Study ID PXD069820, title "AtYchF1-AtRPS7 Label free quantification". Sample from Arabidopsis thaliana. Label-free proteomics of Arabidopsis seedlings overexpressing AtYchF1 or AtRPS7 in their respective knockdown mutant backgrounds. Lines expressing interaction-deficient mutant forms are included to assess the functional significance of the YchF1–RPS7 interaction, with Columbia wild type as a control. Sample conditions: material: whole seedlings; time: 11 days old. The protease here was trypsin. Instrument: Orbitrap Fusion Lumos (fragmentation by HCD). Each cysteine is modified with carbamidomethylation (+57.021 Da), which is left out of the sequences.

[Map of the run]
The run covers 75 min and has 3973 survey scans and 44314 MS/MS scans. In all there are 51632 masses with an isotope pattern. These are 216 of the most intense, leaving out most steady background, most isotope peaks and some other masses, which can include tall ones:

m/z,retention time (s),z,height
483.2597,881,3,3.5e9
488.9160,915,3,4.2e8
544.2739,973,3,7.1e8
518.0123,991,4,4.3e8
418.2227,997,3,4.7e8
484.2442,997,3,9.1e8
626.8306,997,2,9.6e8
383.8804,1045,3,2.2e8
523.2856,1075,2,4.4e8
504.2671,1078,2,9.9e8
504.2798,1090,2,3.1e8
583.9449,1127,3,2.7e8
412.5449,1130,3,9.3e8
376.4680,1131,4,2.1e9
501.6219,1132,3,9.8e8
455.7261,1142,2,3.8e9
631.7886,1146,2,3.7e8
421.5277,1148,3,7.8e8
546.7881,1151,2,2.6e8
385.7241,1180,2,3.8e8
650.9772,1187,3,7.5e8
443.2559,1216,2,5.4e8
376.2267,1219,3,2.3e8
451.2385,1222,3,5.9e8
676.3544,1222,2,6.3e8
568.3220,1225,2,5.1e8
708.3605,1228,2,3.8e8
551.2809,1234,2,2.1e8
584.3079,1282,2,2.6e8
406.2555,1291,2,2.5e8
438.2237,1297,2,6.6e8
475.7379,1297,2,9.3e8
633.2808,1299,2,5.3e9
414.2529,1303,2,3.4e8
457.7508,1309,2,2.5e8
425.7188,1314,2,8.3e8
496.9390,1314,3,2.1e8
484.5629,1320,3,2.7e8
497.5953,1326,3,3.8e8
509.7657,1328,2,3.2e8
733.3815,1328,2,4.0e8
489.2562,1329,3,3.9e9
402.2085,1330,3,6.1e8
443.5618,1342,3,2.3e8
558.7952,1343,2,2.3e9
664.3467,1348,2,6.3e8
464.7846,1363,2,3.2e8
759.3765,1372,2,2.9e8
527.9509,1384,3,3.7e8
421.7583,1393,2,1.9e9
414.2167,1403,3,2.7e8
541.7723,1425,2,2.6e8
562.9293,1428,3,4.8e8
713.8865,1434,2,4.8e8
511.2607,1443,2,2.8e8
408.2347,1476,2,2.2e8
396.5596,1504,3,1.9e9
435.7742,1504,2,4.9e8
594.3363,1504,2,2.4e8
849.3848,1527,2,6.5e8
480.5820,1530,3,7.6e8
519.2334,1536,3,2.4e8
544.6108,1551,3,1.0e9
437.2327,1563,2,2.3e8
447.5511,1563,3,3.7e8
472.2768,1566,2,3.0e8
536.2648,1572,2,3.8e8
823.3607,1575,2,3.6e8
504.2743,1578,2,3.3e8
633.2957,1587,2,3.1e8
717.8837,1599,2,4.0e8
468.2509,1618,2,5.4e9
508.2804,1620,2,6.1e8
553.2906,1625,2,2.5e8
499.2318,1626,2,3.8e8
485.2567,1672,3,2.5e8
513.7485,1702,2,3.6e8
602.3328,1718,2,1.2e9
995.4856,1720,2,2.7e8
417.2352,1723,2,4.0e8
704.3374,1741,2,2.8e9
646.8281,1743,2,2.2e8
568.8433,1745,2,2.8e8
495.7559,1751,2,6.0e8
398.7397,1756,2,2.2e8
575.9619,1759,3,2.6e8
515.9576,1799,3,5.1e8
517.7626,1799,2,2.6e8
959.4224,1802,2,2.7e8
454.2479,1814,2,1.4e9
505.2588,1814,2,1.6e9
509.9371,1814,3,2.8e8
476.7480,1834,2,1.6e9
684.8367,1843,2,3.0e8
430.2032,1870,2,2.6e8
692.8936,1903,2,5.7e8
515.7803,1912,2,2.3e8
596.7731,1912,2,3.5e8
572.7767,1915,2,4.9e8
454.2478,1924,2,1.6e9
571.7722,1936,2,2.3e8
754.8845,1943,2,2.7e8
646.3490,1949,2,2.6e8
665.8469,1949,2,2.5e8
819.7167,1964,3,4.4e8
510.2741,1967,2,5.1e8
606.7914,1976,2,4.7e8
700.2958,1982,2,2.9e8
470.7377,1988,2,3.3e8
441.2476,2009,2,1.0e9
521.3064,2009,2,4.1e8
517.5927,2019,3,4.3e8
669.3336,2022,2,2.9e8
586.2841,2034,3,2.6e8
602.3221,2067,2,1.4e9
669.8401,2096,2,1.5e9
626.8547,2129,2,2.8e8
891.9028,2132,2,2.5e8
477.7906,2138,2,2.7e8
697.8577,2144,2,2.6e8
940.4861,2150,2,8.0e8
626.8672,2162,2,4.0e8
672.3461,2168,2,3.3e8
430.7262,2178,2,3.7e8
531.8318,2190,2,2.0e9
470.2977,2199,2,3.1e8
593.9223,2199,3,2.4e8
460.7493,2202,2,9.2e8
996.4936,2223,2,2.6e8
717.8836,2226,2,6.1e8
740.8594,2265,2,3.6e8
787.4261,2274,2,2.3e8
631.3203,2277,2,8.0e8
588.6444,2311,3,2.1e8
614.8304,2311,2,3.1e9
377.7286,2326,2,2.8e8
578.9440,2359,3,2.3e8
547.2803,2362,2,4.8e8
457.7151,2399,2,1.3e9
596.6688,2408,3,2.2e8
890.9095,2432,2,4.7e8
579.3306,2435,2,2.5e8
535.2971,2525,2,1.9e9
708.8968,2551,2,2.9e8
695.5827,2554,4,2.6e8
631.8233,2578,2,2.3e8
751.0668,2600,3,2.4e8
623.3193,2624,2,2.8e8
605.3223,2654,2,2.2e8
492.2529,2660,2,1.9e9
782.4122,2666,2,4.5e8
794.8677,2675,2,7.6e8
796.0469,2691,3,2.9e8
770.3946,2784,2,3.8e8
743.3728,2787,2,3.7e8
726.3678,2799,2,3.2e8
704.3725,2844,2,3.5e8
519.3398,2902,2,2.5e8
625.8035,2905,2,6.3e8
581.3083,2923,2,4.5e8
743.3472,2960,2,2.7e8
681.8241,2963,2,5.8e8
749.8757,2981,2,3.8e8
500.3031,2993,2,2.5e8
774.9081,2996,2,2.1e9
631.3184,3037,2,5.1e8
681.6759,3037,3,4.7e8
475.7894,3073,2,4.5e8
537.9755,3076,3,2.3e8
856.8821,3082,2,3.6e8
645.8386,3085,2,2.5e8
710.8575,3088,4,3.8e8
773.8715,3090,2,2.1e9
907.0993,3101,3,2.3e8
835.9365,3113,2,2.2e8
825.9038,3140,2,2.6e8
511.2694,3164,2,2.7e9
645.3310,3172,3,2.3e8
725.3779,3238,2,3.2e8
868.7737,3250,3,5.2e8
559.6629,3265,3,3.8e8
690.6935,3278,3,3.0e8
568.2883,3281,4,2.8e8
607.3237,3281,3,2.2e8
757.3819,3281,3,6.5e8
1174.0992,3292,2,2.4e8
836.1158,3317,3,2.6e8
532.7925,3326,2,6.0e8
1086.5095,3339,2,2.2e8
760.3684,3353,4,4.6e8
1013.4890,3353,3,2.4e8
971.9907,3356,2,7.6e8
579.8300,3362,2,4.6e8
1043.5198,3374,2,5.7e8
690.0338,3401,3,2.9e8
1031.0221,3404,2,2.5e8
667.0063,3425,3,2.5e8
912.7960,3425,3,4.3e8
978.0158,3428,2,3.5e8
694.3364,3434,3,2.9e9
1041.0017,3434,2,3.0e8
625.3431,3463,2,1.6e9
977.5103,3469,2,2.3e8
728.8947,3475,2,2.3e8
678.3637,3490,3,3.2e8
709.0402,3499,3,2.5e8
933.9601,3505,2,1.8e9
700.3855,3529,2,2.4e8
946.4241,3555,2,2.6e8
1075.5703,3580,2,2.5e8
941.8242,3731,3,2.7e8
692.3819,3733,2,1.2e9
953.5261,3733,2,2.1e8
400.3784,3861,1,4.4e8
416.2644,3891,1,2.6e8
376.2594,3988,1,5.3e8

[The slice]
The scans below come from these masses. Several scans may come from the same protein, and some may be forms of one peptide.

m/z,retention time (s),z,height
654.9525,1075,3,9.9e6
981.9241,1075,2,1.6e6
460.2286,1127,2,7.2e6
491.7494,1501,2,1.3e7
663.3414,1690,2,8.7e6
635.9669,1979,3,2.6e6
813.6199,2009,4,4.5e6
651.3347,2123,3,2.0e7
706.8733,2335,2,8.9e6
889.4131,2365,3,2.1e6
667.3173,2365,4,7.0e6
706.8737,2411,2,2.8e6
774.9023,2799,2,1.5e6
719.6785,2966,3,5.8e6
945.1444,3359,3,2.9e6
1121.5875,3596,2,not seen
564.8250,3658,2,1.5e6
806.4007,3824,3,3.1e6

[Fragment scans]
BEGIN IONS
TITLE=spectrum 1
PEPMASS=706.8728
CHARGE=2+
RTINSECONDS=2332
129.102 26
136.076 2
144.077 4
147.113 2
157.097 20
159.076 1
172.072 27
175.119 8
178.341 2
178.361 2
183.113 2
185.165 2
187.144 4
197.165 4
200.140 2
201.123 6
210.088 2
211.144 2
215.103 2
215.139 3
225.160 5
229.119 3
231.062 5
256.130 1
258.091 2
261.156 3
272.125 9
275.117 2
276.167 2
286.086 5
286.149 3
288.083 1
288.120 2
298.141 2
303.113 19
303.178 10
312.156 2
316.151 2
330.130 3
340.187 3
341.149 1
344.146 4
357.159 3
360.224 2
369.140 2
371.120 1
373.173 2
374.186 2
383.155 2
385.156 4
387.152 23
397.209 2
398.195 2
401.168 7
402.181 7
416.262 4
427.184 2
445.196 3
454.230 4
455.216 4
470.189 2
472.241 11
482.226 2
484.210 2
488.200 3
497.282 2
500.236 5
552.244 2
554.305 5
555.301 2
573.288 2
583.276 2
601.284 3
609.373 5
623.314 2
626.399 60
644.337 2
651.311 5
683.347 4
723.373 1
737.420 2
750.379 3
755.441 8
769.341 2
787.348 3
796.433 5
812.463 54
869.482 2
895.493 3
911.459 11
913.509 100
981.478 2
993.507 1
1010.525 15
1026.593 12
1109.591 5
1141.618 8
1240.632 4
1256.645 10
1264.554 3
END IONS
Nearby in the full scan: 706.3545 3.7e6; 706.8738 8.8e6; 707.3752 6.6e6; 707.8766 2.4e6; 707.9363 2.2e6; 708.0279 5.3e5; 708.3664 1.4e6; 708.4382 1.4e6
First choice: GVDDITGEPLIQR 85%; GVDDLTGEPLIQR 10%
Annotation (first sequence):
a_2 129.102
b_2 157.097
TG internal 159.076
y_1 175.119
IT-CO internal 187.144
DI-CO internal 201.123
PL internal 211.144
VD internal 215.103
IT internal 215.139
DI internal 229.119
DD internal 231.062
b_3 272.125
y_2-NH3 286.149
TGE internal 288.120
y_2 303.178
VDD internal 330.130
EPL internal 340.187
DDI internal 344.146
b_4-H2O 369.140
b_4 387.152
GEPL internal 397.209
y_3 416.262
DDIT internal 445.196
a_5 472.241
b_5-H2O 482.226
b_5 500.236
a_6 573.288
b_6-H2O 583.276
b_6 601.284
y_5-NH3 609.373
y_5 626.399
y_6 755.441
b_8-H2O 769.341
b_8 787.348
y_7 812.463
y_8-H2O 895.493
y_8 913.509
y_9 1026.593
y_10 1141.618
y_11 1256.645

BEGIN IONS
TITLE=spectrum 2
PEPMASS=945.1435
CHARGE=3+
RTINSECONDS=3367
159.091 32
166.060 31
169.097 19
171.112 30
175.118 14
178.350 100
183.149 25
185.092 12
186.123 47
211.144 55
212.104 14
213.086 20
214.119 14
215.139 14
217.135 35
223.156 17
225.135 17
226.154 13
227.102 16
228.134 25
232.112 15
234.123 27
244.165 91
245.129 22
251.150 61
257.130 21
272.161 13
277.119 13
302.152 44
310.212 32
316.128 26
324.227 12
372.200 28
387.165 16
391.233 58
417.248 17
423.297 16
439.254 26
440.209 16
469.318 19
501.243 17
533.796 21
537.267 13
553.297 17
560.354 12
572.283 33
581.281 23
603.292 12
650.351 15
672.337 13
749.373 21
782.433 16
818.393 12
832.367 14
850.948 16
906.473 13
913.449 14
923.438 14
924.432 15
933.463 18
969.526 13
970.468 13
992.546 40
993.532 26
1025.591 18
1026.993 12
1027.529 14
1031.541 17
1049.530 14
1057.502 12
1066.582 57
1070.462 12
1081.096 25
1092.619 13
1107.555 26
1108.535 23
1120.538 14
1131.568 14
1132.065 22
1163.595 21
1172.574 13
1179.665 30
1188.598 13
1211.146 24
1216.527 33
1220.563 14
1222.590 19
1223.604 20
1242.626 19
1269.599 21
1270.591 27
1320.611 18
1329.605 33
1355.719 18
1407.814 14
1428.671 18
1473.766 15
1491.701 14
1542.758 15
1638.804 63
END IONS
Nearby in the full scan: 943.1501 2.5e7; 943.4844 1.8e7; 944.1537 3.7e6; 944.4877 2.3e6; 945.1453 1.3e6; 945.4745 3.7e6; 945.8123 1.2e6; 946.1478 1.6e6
First choice: GKWEAPLIDNPDFKDDPELYVFPK 50%; GKWEAPLIDNPDFKDDPEIYVFPK 50%
Annotation (first sequence):
imm W 159.091
b_2-NH3 169.097
b_2 186.123
y_2-H2O 226.154
y_2 244.165
PLI internal 324.227
b_3 372.200
WEA internal 387.165
y_3 391.233
b_8-H2O^2 439.254
b_4 501.243
PLIDN internal 553.297
b_5 572.283
y_10-NH3^2 603.292
PLIDNP internal 650.351
y_12^2 749.373
y_8 992.546
y_9 1107.555
y_19^2 1131.568
y_19^2 13C 1132.065
b_20^2 1172.574
y_10 1222.590

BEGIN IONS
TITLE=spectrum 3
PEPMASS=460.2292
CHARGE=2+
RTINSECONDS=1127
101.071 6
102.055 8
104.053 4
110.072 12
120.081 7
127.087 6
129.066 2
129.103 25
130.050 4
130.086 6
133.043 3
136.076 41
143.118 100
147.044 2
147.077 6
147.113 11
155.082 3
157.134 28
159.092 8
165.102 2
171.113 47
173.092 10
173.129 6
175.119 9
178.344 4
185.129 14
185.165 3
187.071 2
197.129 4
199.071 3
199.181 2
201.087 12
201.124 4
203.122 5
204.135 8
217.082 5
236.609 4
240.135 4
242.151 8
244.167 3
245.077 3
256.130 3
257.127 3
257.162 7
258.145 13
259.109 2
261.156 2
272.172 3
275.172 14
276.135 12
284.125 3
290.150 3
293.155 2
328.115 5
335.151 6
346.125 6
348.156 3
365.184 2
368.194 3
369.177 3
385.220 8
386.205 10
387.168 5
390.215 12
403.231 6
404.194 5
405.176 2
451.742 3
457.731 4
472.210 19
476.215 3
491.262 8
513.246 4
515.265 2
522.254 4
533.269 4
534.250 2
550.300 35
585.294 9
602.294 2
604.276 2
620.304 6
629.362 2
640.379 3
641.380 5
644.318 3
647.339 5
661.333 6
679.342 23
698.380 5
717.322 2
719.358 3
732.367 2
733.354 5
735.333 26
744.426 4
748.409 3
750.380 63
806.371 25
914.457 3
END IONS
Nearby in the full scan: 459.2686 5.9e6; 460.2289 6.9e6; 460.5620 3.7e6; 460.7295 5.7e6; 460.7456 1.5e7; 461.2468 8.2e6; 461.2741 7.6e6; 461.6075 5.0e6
First choice: LADETWGK 99%
Annotation:
imm E 102.055
y_1-H2O 129.103
y_1-NH3 130.086
y_1 147.113
a_2 157.134
imm W 159.092
b_2 185.129
y_2 204.135
y_3 390.215
y_4 491.262
y_5-H2O 602.294
y_5 620.304
y_6-H2O 717.322
y_6 735.333
y_7 806.371
Another precursor seems to contribute: GLAEFQQK (2+), giving b_2 171.113, b_3 242.151, y_2 275.172, y_3 403.231, y_4 550.300, y_5 679.342, y_6 750.380

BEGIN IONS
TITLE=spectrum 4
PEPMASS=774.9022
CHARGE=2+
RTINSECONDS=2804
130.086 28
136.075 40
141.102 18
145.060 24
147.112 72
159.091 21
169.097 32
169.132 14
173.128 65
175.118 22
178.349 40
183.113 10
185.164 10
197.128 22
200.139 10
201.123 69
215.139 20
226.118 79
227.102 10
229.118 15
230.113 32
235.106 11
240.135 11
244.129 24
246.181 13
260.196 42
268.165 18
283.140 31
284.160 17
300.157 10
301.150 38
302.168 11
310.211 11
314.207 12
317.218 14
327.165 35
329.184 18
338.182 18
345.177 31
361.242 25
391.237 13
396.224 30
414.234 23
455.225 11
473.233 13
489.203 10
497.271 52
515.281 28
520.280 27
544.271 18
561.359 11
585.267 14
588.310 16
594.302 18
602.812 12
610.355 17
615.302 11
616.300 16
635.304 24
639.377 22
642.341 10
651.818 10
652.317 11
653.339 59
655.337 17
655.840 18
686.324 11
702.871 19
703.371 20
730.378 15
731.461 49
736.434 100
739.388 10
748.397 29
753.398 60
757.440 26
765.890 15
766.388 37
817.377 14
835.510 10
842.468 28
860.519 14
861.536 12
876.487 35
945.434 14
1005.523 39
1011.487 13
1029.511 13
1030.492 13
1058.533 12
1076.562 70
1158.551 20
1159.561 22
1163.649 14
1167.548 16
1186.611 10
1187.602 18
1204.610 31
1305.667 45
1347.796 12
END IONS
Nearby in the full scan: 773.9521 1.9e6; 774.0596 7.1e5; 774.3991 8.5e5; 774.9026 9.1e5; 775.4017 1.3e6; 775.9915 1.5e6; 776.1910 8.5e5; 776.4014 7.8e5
First choice: [Carbamyl]-TVTQAEKLDEMLK 90%
Annotation:
y_1-NH3 130.086
b_1 145.060
y_1 147.112
b_2-H2O 226.118
b_2 244.129
y_2 260.196
TQA-H2O internal 283.140
TQA internal 301.150
b_3-H2O 327.165
VTQ internal 329.184
b_3 345.177
y_3 391.237
b_4-H2O 455.225
b_4 473.233
LDEM internal 489.203
y_4 520.280
b_5 544.271
y_10-NH3^2 594.302
y_10^2 602.812
y_5 635.304
y_11^2 653.339
y_12^2 702.871
y_12^2 13C 703.371
y_6-H2O 730.378
y_6 748.397
precursor-H2O^2 765.890
precursor-NH3^2 766.388
y_7 876.487
y_8 1005.523
b_9 1029.511
y_9 1076.562
b_10 1158.551
b_10 13C 1159.561
y_10-H2O 1186.611
y_10-NH3 1187.602
y_10 1204.610
y_11 1305.667

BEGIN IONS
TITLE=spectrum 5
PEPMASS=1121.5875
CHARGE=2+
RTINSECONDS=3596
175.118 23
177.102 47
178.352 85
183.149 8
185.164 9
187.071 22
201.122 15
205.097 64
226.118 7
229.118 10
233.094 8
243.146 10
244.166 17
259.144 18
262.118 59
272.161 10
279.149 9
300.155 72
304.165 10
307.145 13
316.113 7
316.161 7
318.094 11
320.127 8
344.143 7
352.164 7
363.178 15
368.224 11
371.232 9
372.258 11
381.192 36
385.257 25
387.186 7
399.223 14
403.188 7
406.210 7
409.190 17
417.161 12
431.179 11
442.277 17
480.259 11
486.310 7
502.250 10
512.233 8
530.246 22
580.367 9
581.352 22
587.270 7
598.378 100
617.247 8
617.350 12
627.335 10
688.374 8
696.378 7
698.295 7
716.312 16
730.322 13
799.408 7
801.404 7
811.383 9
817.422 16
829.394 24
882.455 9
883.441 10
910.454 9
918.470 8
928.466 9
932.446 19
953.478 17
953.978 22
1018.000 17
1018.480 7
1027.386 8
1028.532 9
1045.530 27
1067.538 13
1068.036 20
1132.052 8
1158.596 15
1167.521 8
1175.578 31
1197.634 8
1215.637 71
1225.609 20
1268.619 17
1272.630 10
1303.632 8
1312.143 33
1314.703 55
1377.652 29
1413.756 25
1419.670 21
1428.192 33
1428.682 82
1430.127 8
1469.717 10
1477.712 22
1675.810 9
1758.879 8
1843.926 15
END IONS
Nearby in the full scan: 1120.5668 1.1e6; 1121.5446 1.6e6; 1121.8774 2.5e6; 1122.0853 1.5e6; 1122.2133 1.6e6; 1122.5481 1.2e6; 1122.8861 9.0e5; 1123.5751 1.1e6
First choice: GELVSDDLVVGIIDEAMNKPK 99%
Annotation:
b_2 187.071
y_2 244.166
a_3 272.161
b_3 300.155
DEA internal 316.113
SDD internal 318.094
DDL internal 344.143
y_3 372.258
b_4 399.223
VSDD internal 417.161
SDDL internal 431.179
y_4 486.310
y_5 617.350
y_6 688.374
b_7-H2O 698.295
b_7 716.312
y_7-H2O 799.408
b_8-H2O 811.383
y_7 817.422
b_8 829.394
b_9-H2O 910.454
b_9 928.466
y_8 932.446
y_9 1045.530
y_10 1158.596
b_12 1197.634
y_11 1215.637
y_12 1314.703
y_13 1413.756
y_17 1843.926

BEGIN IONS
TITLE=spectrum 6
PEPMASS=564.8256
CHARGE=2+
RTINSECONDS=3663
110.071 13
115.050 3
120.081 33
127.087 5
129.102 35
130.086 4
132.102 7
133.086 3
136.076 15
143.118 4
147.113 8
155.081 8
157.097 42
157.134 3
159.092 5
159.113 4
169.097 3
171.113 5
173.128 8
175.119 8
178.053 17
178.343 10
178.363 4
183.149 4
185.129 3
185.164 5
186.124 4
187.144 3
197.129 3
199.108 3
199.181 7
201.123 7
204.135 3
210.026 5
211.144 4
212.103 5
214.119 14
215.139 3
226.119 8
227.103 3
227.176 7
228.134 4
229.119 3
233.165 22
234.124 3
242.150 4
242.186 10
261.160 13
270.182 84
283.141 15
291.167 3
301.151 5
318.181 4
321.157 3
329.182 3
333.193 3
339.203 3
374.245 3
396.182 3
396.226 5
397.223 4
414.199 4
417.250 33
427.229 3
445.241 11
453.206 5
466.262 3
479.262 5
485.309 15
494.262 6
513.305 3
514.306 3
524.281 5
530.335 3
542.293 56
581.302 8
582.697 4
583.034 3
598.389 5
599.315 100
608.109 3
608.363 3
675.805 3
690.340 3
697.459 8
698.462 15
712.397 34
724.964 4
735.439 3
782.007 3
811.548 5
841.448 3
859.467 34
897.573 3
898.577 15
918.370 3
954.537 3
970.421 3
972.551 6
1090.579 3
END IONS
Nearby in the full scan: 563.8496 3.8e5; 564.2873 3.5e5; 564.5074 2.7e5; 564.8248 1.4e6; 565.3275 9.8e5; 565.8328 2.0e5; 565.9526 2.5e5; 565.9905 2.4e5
First choice: [Carbamyl]-LIFIGPPGSGK 90%
Annotation:
imm F 120.081
GP-CO internal 127.087
a_1 129.102
y_1-NH3 130.086
IG-CO internal 143.118
y_1 147.113
GP internal 155.081
b_1 157.097
IG internal 171.113
y_2-H2O 186.124
y_2 204.135
y_5-H2O^2 214.119
IF-CO internal 233.165
a_2 242.186
IF internal 261.160
b_2 270.182
y_3 291.167
FIG internal 318.181
IFI internal 374.245
b_3 417.250
y_5-H2O 427.229
y_5 445.241
y_6-H2O 524.281
b_4 530.335
y_6 542.293
y_7-H2O 581.302
y_7 599.315
y_8 712.397
y_9 859.467
y_10-H2O 954.537
y_10 972.551

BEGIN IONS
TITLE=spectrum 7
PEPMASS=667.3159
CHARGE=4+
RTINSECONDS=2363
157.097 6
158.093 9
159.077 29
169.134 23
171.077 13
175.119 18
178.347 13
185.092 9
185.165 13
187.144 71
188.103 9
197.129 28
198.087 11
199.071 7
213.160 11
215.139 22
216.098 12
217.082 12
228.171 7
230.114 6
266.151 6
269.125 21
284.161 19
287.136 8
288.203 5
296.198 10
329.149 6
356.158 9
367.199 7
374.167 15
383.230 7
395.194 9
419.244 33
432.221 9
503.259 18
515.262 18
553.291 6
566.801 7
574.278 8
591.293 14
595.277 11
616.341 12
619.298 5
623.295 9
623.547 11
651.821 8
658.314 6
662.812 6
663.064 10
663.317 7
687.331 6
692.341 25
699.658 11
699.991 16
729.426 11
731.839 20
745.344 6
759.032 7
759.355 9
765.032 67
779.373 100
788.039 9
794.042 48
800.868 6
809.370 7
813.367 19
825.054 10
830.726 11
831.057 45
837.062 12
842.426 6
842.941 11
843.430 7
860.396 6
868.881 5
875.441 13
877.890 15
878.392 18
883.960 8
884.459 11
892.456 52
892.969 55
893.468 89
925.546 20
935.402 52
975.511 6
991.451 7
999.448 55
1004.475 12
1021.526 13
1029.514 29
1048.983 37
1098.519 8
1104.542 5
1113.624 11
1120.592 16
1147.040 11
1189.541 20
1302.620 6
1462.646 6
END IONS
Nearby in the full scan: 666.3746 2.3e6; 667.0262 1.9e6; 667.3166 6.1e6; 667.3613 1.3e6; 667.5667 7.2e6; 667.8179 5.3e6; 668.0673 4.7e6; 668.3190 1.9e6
First choice: GTQSPVVKDEYCLCHLSTGDMLR 99%
Annotation:
SP-CO internal 157.097
y_1-NH3 158.093
b_2 159.077
PV-CO internal 169.134
y_1 175.119
SP internal 185.092
QS-CO internal 188.103
PV internal 197.129
QS-H2O internal 198.087
QS internal 216.098
VK internal 228.171
TQ internal 230.114
SPV-H2O internal 266.151
b_3-H2O 269.125
SPV internal 284.161
b_3 287.136
y_2 288.203
PVV internal 296.198
b_4-H2O 356.158
b_4 374.167
SPVV internal 383.230
y_3 419.244
y_9^2 515.262
y_5 591.293
y_10^2 595.277
y_11^2 651.821
precursor-H2O^4 662.812
precursor-NH3^4 663.064
precursor-NH3^4 13C 663.317
y_6 692.341
y_17^3 699.658
y_17^3 13C 699.991
y_12^2 731.839
y_19^3 765.032
y_7 779.373
y_20^3 794.042
y_13^2 813.367
y_14-H2O^2 868.881
y_14^2 877.890
y_14^2 13C 878.392
y_8 892.456
y_15^2 935.402
y_16^2 999.448
y_9 1029.514
y_17^2 1048.983
y_18^2 1098.519
y_19^2 1147.040
y_10 1189.541
y_11 1302.620
Another precursor seems to contribute: TITGFQTHSTPVLLAAGER (3+), giving b_2 215.139, y_4 432.221, y_5 503.259, y_6 616.341, y_7 729.426, y_9 925.546, y_11 1113.624

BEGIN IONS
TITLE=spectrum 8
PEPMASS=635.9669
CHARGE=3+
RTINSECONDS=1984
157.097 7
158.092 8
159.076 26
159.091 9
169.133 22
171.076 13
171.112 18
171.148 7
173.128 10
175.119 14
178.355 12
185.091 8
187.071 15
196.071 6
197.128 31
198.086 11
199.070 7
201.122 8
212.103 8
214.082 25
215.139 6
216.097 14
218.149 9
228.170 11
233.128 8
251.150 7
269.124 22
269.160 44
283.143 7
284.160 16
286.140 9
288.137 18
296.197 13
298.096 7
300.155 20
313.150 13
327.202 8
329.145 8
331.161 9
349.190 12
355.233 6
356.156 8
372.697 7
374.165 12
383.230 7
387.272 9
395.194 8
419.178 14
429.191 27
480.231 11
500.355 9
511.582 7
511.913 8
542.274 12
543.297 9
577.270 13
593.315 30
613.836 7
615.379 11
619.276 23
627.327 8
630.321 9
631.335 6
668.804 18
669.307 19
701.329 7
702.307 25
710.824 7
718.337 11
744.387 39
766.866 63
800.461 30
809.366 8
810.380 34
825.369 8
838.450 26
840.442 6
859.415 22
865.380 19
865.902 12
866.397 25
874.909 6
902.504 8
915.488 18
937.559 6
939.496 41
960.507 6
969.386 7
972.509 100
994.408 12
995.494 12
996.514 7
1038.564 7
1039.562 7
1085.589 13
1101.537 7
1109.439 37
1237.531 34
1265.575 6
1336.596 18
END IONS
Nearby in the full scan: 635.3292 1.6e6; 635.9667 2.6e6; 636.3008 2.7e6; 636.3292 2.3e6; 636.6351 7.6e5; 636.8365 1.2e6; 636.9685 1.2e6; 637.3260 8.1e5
Against scan 7, this peptide measures about 760.36 Da lighter. Shared peaks include that scan's b_2 and b_4. Moved by the same mass, divided by the ion's charge: that scan's y_9 to 269.160 (y_2 here), y_10 to 429.191 (y_3 here), y_11 to 542.274 (y_4 here), y_16^2 to 619.276 (y_9^2 here), y_17^2 to 668.804 (y_10^2 here).
First choice: GTQSPVVKDEYCLCHL 99%
Annotation:
b_2 159.076
y_2-H2O 251.150
b_3-H2O 269.124
y_2 269.160
SPV internal 284.160
PVV internal 296.197
QSP internal 313.150
b_4-H2O 356.156
b_4 374.165
SPVV internal 383.230
y_3 429.191
y_4 542.274
y_9^2 619.276
y_10^2 668.804
y_10^2 13C 669.307
y_5 702.307
y_11^2 718.337
y_12^2 766.866
y_13^2 810.380
y_14-NH3^2 865.902
y_14-NH3^2 13C 866.397
y_7 994.408
y_8 1109.439
y_9 1237.531
y_10 1336.596

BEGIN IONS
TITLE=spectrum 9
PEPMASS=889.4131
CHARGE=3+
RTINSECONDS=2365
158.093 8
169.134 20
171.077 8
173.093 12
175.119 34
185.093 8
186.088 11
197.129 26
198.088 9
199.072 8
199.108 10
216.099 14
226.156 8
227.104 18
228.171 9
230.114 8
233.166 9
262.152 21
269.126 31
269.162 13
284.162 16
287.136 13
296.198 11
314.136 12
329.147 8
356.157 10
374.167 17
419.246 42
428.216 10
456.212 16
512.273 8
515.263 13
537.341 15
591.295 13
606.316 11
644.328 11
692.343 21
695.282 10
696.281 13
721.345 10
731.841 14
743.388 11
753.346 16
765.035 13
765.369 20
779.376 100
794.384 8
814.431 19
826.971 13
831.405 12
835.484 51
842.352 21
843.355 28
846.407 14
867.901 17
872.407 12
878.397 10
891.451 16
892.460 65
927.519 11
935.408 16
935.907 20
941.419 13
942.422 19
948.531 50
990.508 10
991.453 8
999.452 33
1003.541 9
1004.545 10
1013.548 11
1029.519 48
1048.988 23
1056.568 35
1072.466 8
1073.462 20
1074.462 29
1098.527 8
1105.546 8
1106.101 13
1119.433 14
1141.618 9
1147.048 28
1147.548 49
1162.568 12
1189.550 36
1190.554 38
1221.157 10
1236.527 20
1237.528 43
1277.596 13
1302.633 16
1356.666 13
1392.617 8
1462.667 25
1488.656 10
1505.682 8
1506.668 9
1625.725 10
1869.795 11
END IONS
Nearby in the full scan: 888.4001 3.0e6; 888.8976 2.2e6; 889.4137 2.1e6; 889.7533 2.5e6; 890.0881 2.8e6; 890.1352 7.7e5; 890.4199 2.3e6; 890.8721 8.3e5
The same neutral mass as scan 7, in a different charge state and at about the same time. Shared peaks include scan 7's y_10, y_11, y_12^2, y_15^2, y_16^2, y_17^2, y_18^2 and y_19^2.
First choice: GTQSPVVKDEYCLCHLSTGDMLR 90%
Annotation:
y_1-NH3 158.093
y_1 175.119
b_3-H2O 269.126
SPV internal 284.162
b_3 287.136
PVV internal 296.198
b_4-H2O 356.157
b_4 374.167
y_3 419.246
y_9^2 515.263
y_5 591.295
y_6 692.343
y_12^2 731.841
y_7 779.376
y_8 892.460
y_15^2 935.408
y_15^2 13C 935.907
y_16^2 999.452
y_9 1029.519
y_17^2 1048.988
y_18^2 1098.527
y_19^2 1147.048
y_19^2 13C 1147.548
y_10 1189.550
y_20^2 1190.554
y_11 1302.633
y_12 1462.667
y_13 1625.725
y_15 1869.795

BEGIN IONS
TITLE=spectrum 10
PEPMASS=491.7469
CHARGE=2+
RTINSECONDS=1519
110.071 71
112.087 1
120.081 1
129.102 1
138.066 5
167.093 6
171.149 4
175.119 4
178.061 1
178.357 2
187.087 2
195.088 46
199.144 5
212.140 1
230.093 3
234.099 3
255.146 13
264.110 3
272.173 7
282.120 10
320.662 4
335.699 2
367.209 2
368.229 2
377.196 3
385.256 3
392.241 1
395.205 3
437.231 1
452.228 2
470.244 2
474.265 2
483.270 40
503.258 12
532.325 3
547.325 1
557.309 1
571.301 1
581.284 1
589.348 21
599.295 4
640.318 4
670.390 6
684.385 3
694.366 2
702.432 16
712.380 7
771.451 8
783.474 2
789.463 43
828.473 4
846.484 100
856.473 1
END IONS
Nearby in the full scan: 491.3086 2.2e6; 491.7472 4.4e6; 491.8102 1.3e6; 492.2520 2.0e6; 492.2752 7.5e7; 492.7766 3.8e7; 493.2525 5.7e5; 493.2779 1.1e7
First choice: [Carbamyl]-WIHPSSGR 40%; another sequence or form 60%
Annotation:
imm H 110.071
imm R-NH3 112.087
y_1 175.119
b_1 230.093
y_6^2 320.662
y_5 503.258
y_6 640.318

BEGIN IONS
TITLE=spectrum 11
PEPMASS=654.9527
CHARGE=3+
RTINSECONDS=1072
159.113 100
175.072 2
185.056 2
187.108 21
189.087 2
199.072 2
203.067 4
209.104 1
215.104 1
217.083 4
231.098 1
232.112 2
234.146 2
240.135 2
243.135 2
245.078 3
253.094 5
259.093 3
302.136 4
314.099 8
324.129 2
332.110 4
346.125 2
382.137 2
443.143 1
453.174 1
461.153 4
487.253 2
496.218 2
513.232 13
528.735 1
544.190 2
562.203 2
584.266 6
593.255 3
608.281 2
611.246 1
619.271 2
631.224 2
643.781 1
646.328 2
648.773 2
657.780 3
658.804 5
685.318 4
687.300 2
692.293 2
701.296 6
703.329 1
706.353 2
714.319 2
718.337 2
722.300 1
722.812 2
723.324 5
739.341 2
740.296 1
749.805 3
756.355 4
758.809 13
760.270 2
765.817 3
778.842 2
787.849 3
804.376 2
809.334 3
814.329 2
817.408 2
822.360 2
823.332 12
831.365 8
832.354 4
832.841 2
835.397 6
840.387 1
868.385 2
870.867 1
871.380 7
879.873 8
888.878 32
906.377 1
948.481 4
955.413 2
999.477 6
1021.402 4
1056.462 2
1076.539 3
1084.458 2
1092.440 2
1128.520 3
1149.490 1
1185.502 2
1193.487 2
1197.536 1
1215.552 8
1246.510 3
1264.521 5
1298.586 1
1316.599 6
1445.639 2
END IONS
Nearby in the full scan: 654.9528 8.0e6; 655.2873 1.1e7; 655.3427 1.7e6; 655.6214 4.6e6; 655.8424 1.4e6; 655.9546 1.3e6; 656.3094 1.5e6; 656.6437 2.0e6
First choice: SVDSEETSEKDATAHDEL 99%
Annotation:
a_2 159.113
DS-CO internal 175.072
DS-H2O internal 185.056
b_2 187.108
TS internal 189.087
SE-H2O internal 199.072
DS internal 203.067
AH internal 209.104
VD internal 215.104
SE internal 217.083
ET internal 231.098
y_2-H2O 243.135
DE internal 245.078
HD internal 253.094
EE internal 259.093
b_3 302.136
DSE-H2O internal 314.099
AHD internal 324.129
DSE internal 332.110
SEE internal 346.125
HDE internal 382.137
AHDE internal 453.174
DSEE internal 461.153
y_4 513.232
y_5 584.266
y_11^2 608.281
y_12^2 658.804
y_6 685.318
y_13-H2O^2 714.319
y_13^2 723.324
y_7 756.355
y_14-H2O^2 778.842
y_14^2 787.849
y_15-H2O^2 822.360
y_15^2 831.365
y_8 871.380
y_16-H2O^2 879.873
y_16^2 888.878
y_9 999.477
y_10 1128.520
y_11-H2O 1197.536
y_11 1215.552
y_12-H2O 1298.586
y_12 1316.599
y_13 1445.639

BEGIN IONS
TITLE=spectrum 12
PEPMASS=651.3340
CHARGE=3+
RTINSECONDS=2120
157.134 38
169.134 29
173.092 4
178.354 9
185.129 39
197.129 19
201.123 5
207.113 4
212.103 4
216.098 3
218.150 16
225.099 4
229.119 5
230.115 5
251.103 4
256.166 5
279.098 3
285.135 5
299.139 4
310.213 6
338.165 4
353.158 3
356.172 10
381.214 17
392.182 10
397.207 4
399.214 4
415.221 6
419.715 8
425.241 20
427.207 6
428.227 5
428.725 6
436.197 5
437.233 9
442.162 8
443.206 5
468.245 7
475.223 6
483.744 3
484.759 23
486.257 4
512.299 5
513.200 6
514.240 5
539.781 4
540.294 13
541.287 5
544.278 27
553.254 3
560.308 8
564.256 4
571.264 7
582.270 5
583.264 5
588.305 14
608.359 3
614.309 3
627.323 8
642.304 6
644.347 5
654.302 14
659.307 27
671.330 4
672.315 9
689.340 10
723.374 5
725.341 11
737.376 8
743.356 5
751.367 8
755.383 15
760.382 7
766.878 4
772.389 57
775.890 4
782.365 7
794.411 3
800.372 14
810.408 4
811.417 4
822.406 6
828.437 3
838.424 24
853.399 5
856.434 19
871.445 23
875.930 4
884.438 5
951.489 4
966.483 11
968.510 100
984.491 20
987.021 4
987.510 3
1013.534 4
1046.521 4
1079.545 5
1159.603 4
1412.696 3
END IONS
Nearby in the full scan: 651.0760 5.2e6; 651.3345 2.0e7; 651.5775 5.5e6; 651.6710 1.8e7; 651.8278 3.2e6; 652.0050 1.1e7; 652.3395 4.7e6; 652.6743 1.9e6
First choice: LAAFHSQTQPVIDYYAK 99%
Annotation:
a_2 157.134
PV-CO internal 169.134
b_2 185.129
PV internal 197.129
y_2-NH3 201.123
QT-H2O internal 212.103
SQ internal 216.098
y_2 218.150
HS internal 225.099
ID internal 229.119
QT internal 230.115
DY-CO internal 251.103
b_3 256.166
DY internal 279.098
FH internal 285.135
PVI internal 310.213
HSQ internal 353.158
AFH internal 356.172
y_3 381.214
IDY internal 392.182
b_8-H2O^2 419.715
PVID internal 425.241
AAFH internal 427.207
b_8^2 428.725
DYY internal 442.162
AFHS internal 443.206
b_9-H2O^2 483.744
y_8^2 484.759
a_5 512.299
DYYA internal 513.200
y_9-H2O^2 539.781
b_5 540.294
y_4 544.278
PVIDY internal 588.305
b_6 627.323
y_5 659.307
b_7-H2O 737.376
PVIDYY internal 751.367
b_7 755.383
y_13-NH3^2 766.878
y_6 772.389
a_8 828.437
b_8-H2O 838.424
b_8 856.434
y_15-NH3^2 875.930
y_15^2 884.438
y_8-NH3 951.489
b_9-H2O 966.483
y_8 968.510
b_9 984.491
y_9-NH3 1079.545
y_12 1412.696

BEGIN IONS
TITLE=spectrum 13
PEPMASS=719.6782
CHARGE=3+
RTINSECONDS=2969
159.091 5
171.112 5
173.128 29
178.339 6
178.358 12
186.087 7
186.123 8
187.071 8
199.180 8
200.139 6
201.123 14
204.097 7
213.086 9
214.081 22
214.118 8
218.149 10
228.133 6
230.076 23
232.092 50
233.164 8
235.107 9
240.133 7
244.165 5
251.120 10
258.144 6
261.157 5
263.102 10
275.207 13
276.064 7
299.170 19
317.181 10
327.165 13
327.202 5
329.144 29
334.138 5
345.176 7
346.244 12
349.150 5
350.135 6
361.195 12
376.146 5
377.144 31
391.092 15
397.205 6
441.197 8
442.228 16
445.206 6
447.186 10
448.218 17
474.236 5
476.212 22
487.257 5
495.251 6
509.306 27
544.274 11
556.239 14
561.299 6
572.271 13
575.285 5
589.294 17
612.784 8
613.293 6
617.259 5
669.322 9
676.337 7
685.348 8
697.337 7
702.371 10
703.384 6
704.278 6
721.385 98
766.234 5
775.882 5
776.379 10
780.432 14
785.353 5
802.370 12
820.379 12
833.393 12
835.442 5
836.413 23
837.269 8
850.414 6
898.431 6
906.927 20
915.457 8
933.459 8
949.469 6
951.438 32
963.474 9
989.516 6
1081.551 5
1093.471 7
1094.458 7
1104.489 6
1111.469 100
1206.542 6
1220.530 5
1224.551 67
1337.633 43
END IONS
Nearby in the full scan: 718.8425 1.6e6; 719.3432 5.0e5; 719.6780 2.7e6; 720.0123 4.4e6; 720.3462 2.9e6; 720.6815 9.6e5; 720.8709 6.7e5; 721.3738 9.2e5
First choice: SGSLFDNVLICDDPDYAKK 99%
Annotation:
SL-CO internal 173.128
NV-CO internal 186.123
AK internal 200.139
SL internal 201.123
a_3 204.097
DP internal 213.086
b_3-H2O 214.081
NV internal 214.118
DN internal 230.076
b_3 232.092
LF-CO internal 233.164
YA internal 235.107
GSL-H2O internal 240.133
GSL internal 258.144
LF internal 261.157
FD internal 263.102
y_2 275.207
CD internal 276.064
a_4 317.181
b_4-H2O 327.165
NVL internal 327.202
DNV internal 329.144
b_4 345.176
y_3 346.244
DYA internal 350.135
y_6^2 361.195
FDN internal 377.144
CDD internal 391.092
DNVL internal 442.228
PDYA internal 447.186
b_5-H2O 474.236
FDNV internal 476.212
y_4 509.306
y_9^2 556.239
y_10^2 612.784
y_11^2 669.322
b_7-NH3 704.278
y_6 721.385
y_13^2 775.882
b_8-H2O 802.370
b_8 820.379
y_14^2 833.393
y_7 836.413
y_15^2 906.927
b_9-H2O 915.457
b_9 933.459
y_8 951.438
y_16^2 963.474
y_9-H2O 1093.471
y_9 1111.469
y_10-H2O 1206.542
y_10 1224.551
y_11 1337.633

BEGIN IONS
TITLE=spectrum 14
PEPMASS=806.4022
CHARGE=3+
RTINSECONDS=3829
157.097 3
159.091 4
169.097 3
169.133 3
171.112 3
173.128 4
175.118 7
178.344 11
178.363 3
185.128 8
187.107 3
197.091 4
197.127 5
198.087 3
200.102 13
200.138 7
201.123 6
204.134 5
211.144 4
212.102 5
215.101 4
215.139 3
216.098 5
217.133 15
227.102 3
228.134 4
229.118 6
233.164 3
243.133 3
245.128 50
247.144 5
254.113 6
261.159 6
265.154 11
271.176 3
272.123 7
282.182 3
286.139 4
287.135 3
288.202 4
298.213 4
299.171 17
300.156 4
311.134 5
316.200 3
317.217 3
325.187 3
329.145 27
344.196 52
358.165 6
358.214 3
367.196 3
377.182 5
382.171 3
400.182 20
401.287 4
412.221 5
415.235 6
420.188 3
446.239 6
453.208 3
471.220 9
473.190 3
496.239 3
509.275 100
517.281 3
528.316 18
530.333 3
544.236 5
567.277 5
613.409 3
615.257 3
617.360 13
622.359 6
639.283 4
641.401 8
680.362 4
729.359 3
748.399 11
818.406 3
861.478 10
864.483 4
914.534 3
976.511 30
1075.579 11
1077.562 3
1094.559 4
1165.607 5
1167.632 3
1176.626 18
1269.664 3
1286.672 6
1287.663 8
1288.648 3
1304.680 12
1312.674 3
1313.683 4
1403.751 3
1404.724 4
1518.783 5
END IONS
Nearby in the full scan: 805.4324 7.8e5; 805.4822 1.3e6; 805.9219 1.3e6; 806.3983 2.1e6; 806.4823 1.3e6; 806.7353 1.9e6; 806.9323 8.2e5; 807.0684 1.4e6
First choice: [Acetyl]-ATGGAAADLEDVQTVDLMSELLR 99%
Annotation:
y_1 175.118
a_2 187.107
b_2-H2O 197.091
TGG-H2O internal 198.087
GAA internal 200.102
b_2 215.101
TGG internal 216.098
b_3-H2O 254.113
y_2-NH3 271.176
b_3 272.123
TGGA internal 287.135
y_2 288.202
ADL internal 300.156
b_4-H2O 311.134
b_4 329.145
b_5-H2O 382.171
b_5 400.182
y_3 401.287
b_6-H2O 453.208
b_6 471.220
DLED internal 473.190
y_4 530.333
y_5 617.360
y_6 748.399
y_7 861.478
y_8 976.511
y_9 1075.579
y_10 1176.626
y_11-H2O 1286.672
y_11-NH3 1287.663
y_11 1304.680
y_12 1403.751
y_13 1518.783

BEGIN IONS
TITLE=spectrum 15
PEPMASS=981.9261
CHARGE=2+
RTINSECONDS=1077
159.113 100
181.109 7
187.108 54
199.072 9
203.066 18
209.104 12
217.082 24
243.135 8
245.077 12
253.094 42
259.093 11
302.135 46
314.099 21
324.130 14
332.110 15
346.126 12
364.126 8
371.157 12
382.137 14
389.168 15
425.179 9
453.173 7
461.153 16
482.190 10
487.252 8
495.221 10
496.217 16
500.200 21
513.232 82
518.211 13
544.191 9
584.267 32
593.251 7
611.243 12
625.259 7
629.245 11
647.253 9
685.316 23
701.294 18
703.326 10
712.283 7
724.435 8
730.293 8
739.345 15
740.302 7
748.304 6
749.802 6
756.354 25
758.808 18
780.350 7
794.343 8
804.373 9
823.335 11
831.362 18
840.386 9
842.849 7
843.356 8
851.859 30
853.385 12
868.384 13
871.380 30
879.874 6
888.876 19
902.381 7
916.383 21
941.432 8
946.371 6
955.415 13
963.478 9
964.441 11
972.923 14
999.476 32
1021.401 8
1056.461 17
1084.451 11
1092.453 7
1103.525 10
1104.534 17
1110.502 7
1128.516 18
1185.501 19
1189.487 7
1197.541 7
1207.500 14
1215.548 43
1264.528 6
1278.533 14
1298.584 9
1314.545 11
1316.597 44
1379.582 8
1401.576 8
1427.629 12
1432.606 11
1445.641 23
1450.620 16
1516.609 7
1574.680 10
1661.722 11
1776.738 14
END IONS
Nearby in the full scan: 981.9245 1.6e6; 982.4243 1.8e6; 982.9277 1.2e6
The same neutral mass as scan 11, at another charge and at about the same time. Recurring here: that scan's y_8, y_9, y_10, y_11, y_12, y_13, y_15^2 and y_16^2.
First choice: SVDSEETSEKDATAHDEL 99%
Annotation:
a_2 159.113
AH-CO internal 181.109
b_2 187.108
SE-H2O internal 199.072
DS internal 203.066
AH internal 209.104
SE internal 217.082
y_2-H2O 243.135
DE internal 245.077
HD internal 253.094
EE internal 259.093
b_3 302.135
DSE-H2O internal 314.099
AHD internal 324.130
DSE internal 332.110
SEE internal 346.126
HDE-H2O internal 364.126
b_4-H2O 371.157
HDE internal 382.137
b_4 389.168
TAHD internal 425.179
AHDE internal 453.173
DSEE internal 461.153
y_4-H2O 495.221
b_5-H2O 500.200
y_4 513.232
b_5 518.211
y_5 584.267
b_6-H2O 629.245
b_6 647.253
y_6 685.316
b_7-H2O 730.293
b_7 748.304
y_7 756.354
b_15^2 794.343
y_15^2 831.362
b_16-H2O^2 842.849
b_16-H2O^2 13C 843.356
b_16^2 851.859
y_8 871.380
y_16-H2O^2 879.874
y_16^2 888.876
b_17^2 916.383
b_9-H2O 946.371
precursor-H2O^2 972.923
y_9 999.476
y_10-H2O 1110.502
y_10 1128.516
b_11-H2O 1189.487
y_11-H2O 1197.541
b_11 1207.500
y_11 1215.548
b_12 1278.533
y_12-H2O 1298.584
y_12 1316.597
b_13 1379.582
y_13-H2O 1427.629
b_14-H2O 1432.606
y_13 1445.641
b_14 1450.620
y_14 1574.680
y_15 1661.722
y_16 1776.738

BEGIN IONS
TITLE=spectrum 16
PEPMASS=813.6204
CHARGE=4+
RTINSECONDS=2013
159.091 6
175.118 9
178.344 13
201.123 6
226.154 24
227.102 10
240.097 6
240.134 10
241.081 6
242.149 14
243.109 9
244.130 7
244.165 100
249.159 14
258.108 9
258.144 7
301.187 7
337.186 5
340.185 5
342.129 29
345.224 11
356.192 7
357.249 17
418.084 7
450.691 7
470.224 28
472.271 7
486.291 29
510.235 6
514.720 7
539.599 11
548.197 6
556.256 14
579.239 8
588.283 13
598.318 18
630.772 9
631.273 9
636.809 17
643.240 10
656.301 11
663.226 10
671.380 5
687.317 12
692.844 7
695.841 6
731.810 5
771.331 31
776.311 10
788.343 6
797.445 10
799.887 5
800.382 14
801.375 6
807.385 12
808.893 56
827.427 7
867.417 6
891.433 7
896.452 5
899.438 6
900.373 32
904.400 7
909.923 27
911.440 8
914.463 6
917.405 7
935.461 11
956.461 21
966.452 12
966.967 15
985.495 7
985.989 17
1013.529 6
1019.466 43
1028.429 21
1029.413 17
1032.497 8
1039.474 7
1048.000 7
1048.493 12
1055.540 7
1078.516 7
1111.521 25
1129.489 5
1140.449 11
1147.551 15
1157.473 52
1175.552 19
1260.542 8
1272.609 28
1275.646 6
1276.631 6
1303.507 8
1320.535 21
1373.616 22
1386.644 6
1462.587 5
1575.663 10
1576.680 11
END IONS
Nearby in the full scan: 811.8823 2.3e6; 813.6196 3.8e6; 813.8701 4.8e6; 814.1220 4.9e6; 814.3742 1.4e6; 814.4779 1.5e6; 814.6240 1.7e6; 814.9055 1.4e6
First choice: KPEDWDEQEYISDPEDKKPDGYDDIPK 99%
Annotation:
imm W 159.091
IS internal 201.123
b_2 226.154
b_4-NH3^2 227.102
EQ-H2O internal 240.097
DK internal 244.130
y_2 244.165
EQ internal 258.108
b_3-H2O 337.186
PED internal 342.129
y_3 357.249
b_7^2 450.691
b_4 470.224
y_4 472.271
y_9^2 510.235
b_8^2 514.720
y_14^3 539.599
PDGYD internal 548.197
b_9^2 579.239
PEDKK internal 598.318
b_5 656.301
PDGYDD internal 663.226
y_12^2 695.841
b_6 771.331
y_14-H2O^2 799.887
y_14-NH3^2 800.382
y_7 807.385
y_14^2 808.893
b_7 900.373
y_8-H2O 904.400
y_16^2 909.923
y_17^2 966.452
y_9 1019.466
b_8 1028.429
y_18-NH3^2 1039.474
y_18^2 1048.000
y_18^2 13C 1048.493
b_9-NH3 1140.449
y_10 1147.551
b_9 1157.473
y_11 1275.646
b_10-NH3 1303.507
b_10 1320.535
Another precursor seems to contribute: IQNPPPEQIFDDSK (2+), giving b_2 242.149, b_3 356.192, y_10 1175.552, y_11 1272.609, y_12 1386.644

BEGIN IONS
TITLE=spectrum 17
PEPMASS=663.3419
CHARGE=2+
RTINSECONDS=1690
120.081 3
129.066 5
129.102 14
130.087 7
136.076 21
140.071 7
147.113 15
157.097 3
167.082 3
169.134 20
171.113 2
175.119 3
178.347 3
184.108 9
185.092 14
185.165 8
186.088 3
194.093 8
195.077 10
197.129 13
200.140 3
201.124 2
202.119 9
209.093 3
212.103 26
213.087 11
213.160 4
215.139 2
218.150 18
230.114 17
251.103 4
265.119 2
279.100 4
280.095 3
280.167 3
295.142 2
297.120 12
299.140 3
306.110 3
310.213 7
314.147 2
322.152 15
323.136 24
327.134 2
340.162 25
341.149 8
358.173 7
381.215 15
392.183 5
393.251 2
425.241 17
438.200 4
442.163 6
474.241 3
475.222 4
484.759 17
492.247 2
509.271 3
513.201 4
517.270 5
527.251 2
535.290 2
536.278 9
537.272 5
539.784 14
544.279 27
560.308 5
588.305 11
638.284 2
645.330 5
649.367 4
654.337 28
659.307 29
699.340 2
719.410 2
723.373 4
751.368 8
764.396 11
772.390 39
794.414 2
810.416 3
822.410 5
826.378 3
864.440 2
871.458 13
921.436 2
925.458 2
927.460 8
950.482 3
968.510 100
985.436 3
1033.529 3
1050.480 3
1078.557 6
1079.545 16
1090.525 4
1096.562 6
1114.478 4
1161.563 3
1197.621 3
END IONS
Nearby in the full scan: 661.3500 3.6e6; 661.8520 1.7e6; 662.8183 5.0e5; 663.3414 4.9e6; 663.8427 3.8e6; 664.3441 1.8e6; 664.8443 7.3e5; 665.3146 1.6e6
Compared with scan 12, this peptide measures about 626.31 Da lighter. Shared peaks include that scan's y_2, y_3, y_4, y_5, y_6, y_8 and y_8^2. Shifted by that mass: scan 12's b_9 to 358.173 (b_3 here).
First choice: QTQPVIDYYAK 99%
Annotation:
y_1-H2O 129.102
y_1-NH3 130.087
imm Y 136.076
y_1 147.113
PV-CO internal 169.134
VI-CO internal 185.165
PV internal 197.129
y_2-H2O 200.140
y_2-NH3 201.124
a_2 202.119
b_2-H2O 212.103
b_2-NH3 213.087
VI internal 213.160
y_2 218.150
b_2 230.114
DY-CO internal 251.103
DY internal 279.100
YY-CO internal 299.140
PVI internal 310.213
YY internal 327.134
b_3-H2O 340.162
b_3-NH3 341.149
b_3 358.173
y_3 381.215
IDY internal 392.183
PVID internal 425.241
b_4-NH3 438.200
DYY internal 442.163
y_8^2 484.759
DYYA internal 513.201
y_4-NH3 527.251
b_5-NH3 537.272
y_9-H2O^2 539.784
y_4 544.279
PVIDY internal 588.305
b_6-H2O 649.367
precursor-H2O^2 654.337
y_5 659.307
PVIDYY internal 751.368
b_7-H2O 764.396
y_6 772.390
y_7 871.458
b_8-H2O 927.460
y_8 968.510
y_9-H2O 1078.557
y_9-NH3 1079.545
b_9-H2O 1090.525
y_9 1096.562
b_10-H2O 1161.563
y_10 1197.621

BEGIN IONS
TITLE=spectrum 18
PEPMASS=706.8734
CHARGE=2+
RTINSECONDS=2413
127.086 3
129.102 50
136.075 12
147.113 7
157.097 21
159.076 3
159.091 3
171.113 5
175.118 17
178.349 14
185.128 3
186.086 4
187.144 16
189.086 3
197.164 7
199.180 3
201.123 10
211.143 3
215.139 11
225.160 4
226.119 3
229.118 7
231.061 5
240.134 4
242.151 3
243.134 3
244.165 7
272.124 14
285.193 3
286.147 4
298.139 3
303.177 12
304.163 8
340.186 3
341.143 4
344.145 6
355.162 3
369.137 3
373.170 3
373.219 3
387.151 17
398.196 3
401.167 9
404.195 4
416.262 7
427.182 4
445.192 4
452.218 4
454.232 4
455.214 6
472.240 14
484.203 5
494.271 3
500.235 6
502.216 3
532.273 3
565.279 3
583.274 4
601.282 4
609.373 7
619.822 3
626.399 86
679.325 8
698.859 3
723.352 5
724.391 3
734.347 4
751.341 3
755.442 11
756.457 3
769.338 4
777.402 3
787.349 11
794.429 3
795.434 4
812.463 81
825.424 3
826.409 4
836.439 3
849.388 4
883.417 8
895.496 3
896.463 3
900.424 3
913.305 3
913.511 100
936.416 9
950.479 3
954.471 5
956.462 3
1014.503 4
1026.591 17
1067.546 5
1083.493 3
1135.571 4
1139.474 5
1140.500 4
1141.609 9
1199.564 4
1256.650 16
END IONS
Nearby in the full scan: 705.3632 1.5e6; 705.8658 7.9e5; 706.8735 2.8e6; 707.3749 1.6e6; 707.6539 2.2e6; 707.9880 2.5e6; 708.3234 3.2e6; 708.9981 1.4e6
The same precursor as scan 1. The peaks in common include that scan's y_2, y_3, y_5, y_6, y_7, y_8, y_9 and y_11.
First choice: GVDDITGEPLIQR 85%; GVDDLTGEPLIQR 10%
Annotation (first sequence):
a_2 129.102
b_2 157.097
TG internal 159.076
y_1 175.118
IT-CO internal 187.144
DI-CO internal 201.123
PL internal 211.143
IT internal 215.139
DI internal 229.118
DD internal 231.061
IQ internal 242.151
b_3 272.124
y_2 303.177
EPL internal 340.186
DDI internal 344.145
b_4-H2O 369.137
b_4 387.151
y_3 416.262
DDIT internal 445.192
a_5 472.240
b_5 500.235
b_6-H2O 583.274
b_6 601.282
y_5-NH3 609.373
y_11-H2O^2 619.822
y_5 626.399
y_6 755.442
b_8-H2O 769.338
b_8 787.349
y_7-NH3 795.434
y_7 812.463
y_8-H2O 895.496
y_8 913.511
y_9 1026.591
y_11 1256.650

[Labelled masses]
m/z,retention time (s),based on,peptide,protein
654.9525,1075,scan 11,SVDSEETSEKDATAHDEL,CRT2
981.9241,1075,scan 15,SVDSEETSEKDATAHDEL,CRT2
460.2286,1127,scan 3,LADETWGK,CRT2
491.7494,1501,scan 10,[Carbamyl]-WIHPSSGR (only a guess),"ADK1 (or a close relative), if the peptide is right"
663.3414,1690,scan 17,QTQPVIDYYAK,ADK1 (or a close relative)
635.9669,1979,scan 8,GTQSPVVKDEYCLCHL,ADK1
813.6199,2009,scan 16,KPEDWDEQEYISDPEDKKPDGYDDIPK,CRT2
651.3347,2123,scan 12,LAAFHSQTQPVIDYYAK,ADK1
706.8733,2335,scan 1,GVDDITGEPLIQR,ADK1 (or a close relative)
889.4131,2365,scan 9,GTQSPVVKDEYCLCHLSTGDMLR,ADK1
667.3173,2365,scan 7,GTQSPVVKDEYCLCHLSTGDMLR,ADK1
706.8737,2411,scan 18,GVDDITGEPLIQR,ADK1 (or a close relative)
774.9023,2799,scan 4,[Carbamyl]-TVTQAEKLDEMLK,ADK1
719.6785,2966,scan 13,SGSLFDNVLICDDPDYAKK,CRT2
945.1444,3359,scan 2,GKWEAPLIDNPDFKDDPELYVFPK (I or L uncertain),CRT2
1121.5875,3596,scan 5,GELVSDDLVVGIIDEAMNKPK,ADK1
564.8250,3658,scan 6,[Carbamyl]-LIFIGPPGSGK,ADK1
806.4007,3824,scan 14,[Acetyl]-ATGGAAADLEDVQTVDLMSELLR,ADK1

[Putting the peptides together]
- Scans 1, 4, 5, 6, 7, 8, 9, 12, 14, 17 and 18: 9 peptides of Adenylate kinase 4 (ADK1, O82514). These scans cover residues 2-24, 36-69, 89-109, 122-134, 181-193 and 205-221 of its 246 residues. 2 of the peptides could also come from a close relative. Scan 10 may belong here too.
- Scans 2, 3, 11, 13, 15 and 16: 5 peptides of Calreticulin-2 (CRT2, Q38858). These scans cover residues 218-244, 291-314, 327-353 and 407-424 of its 424 residues.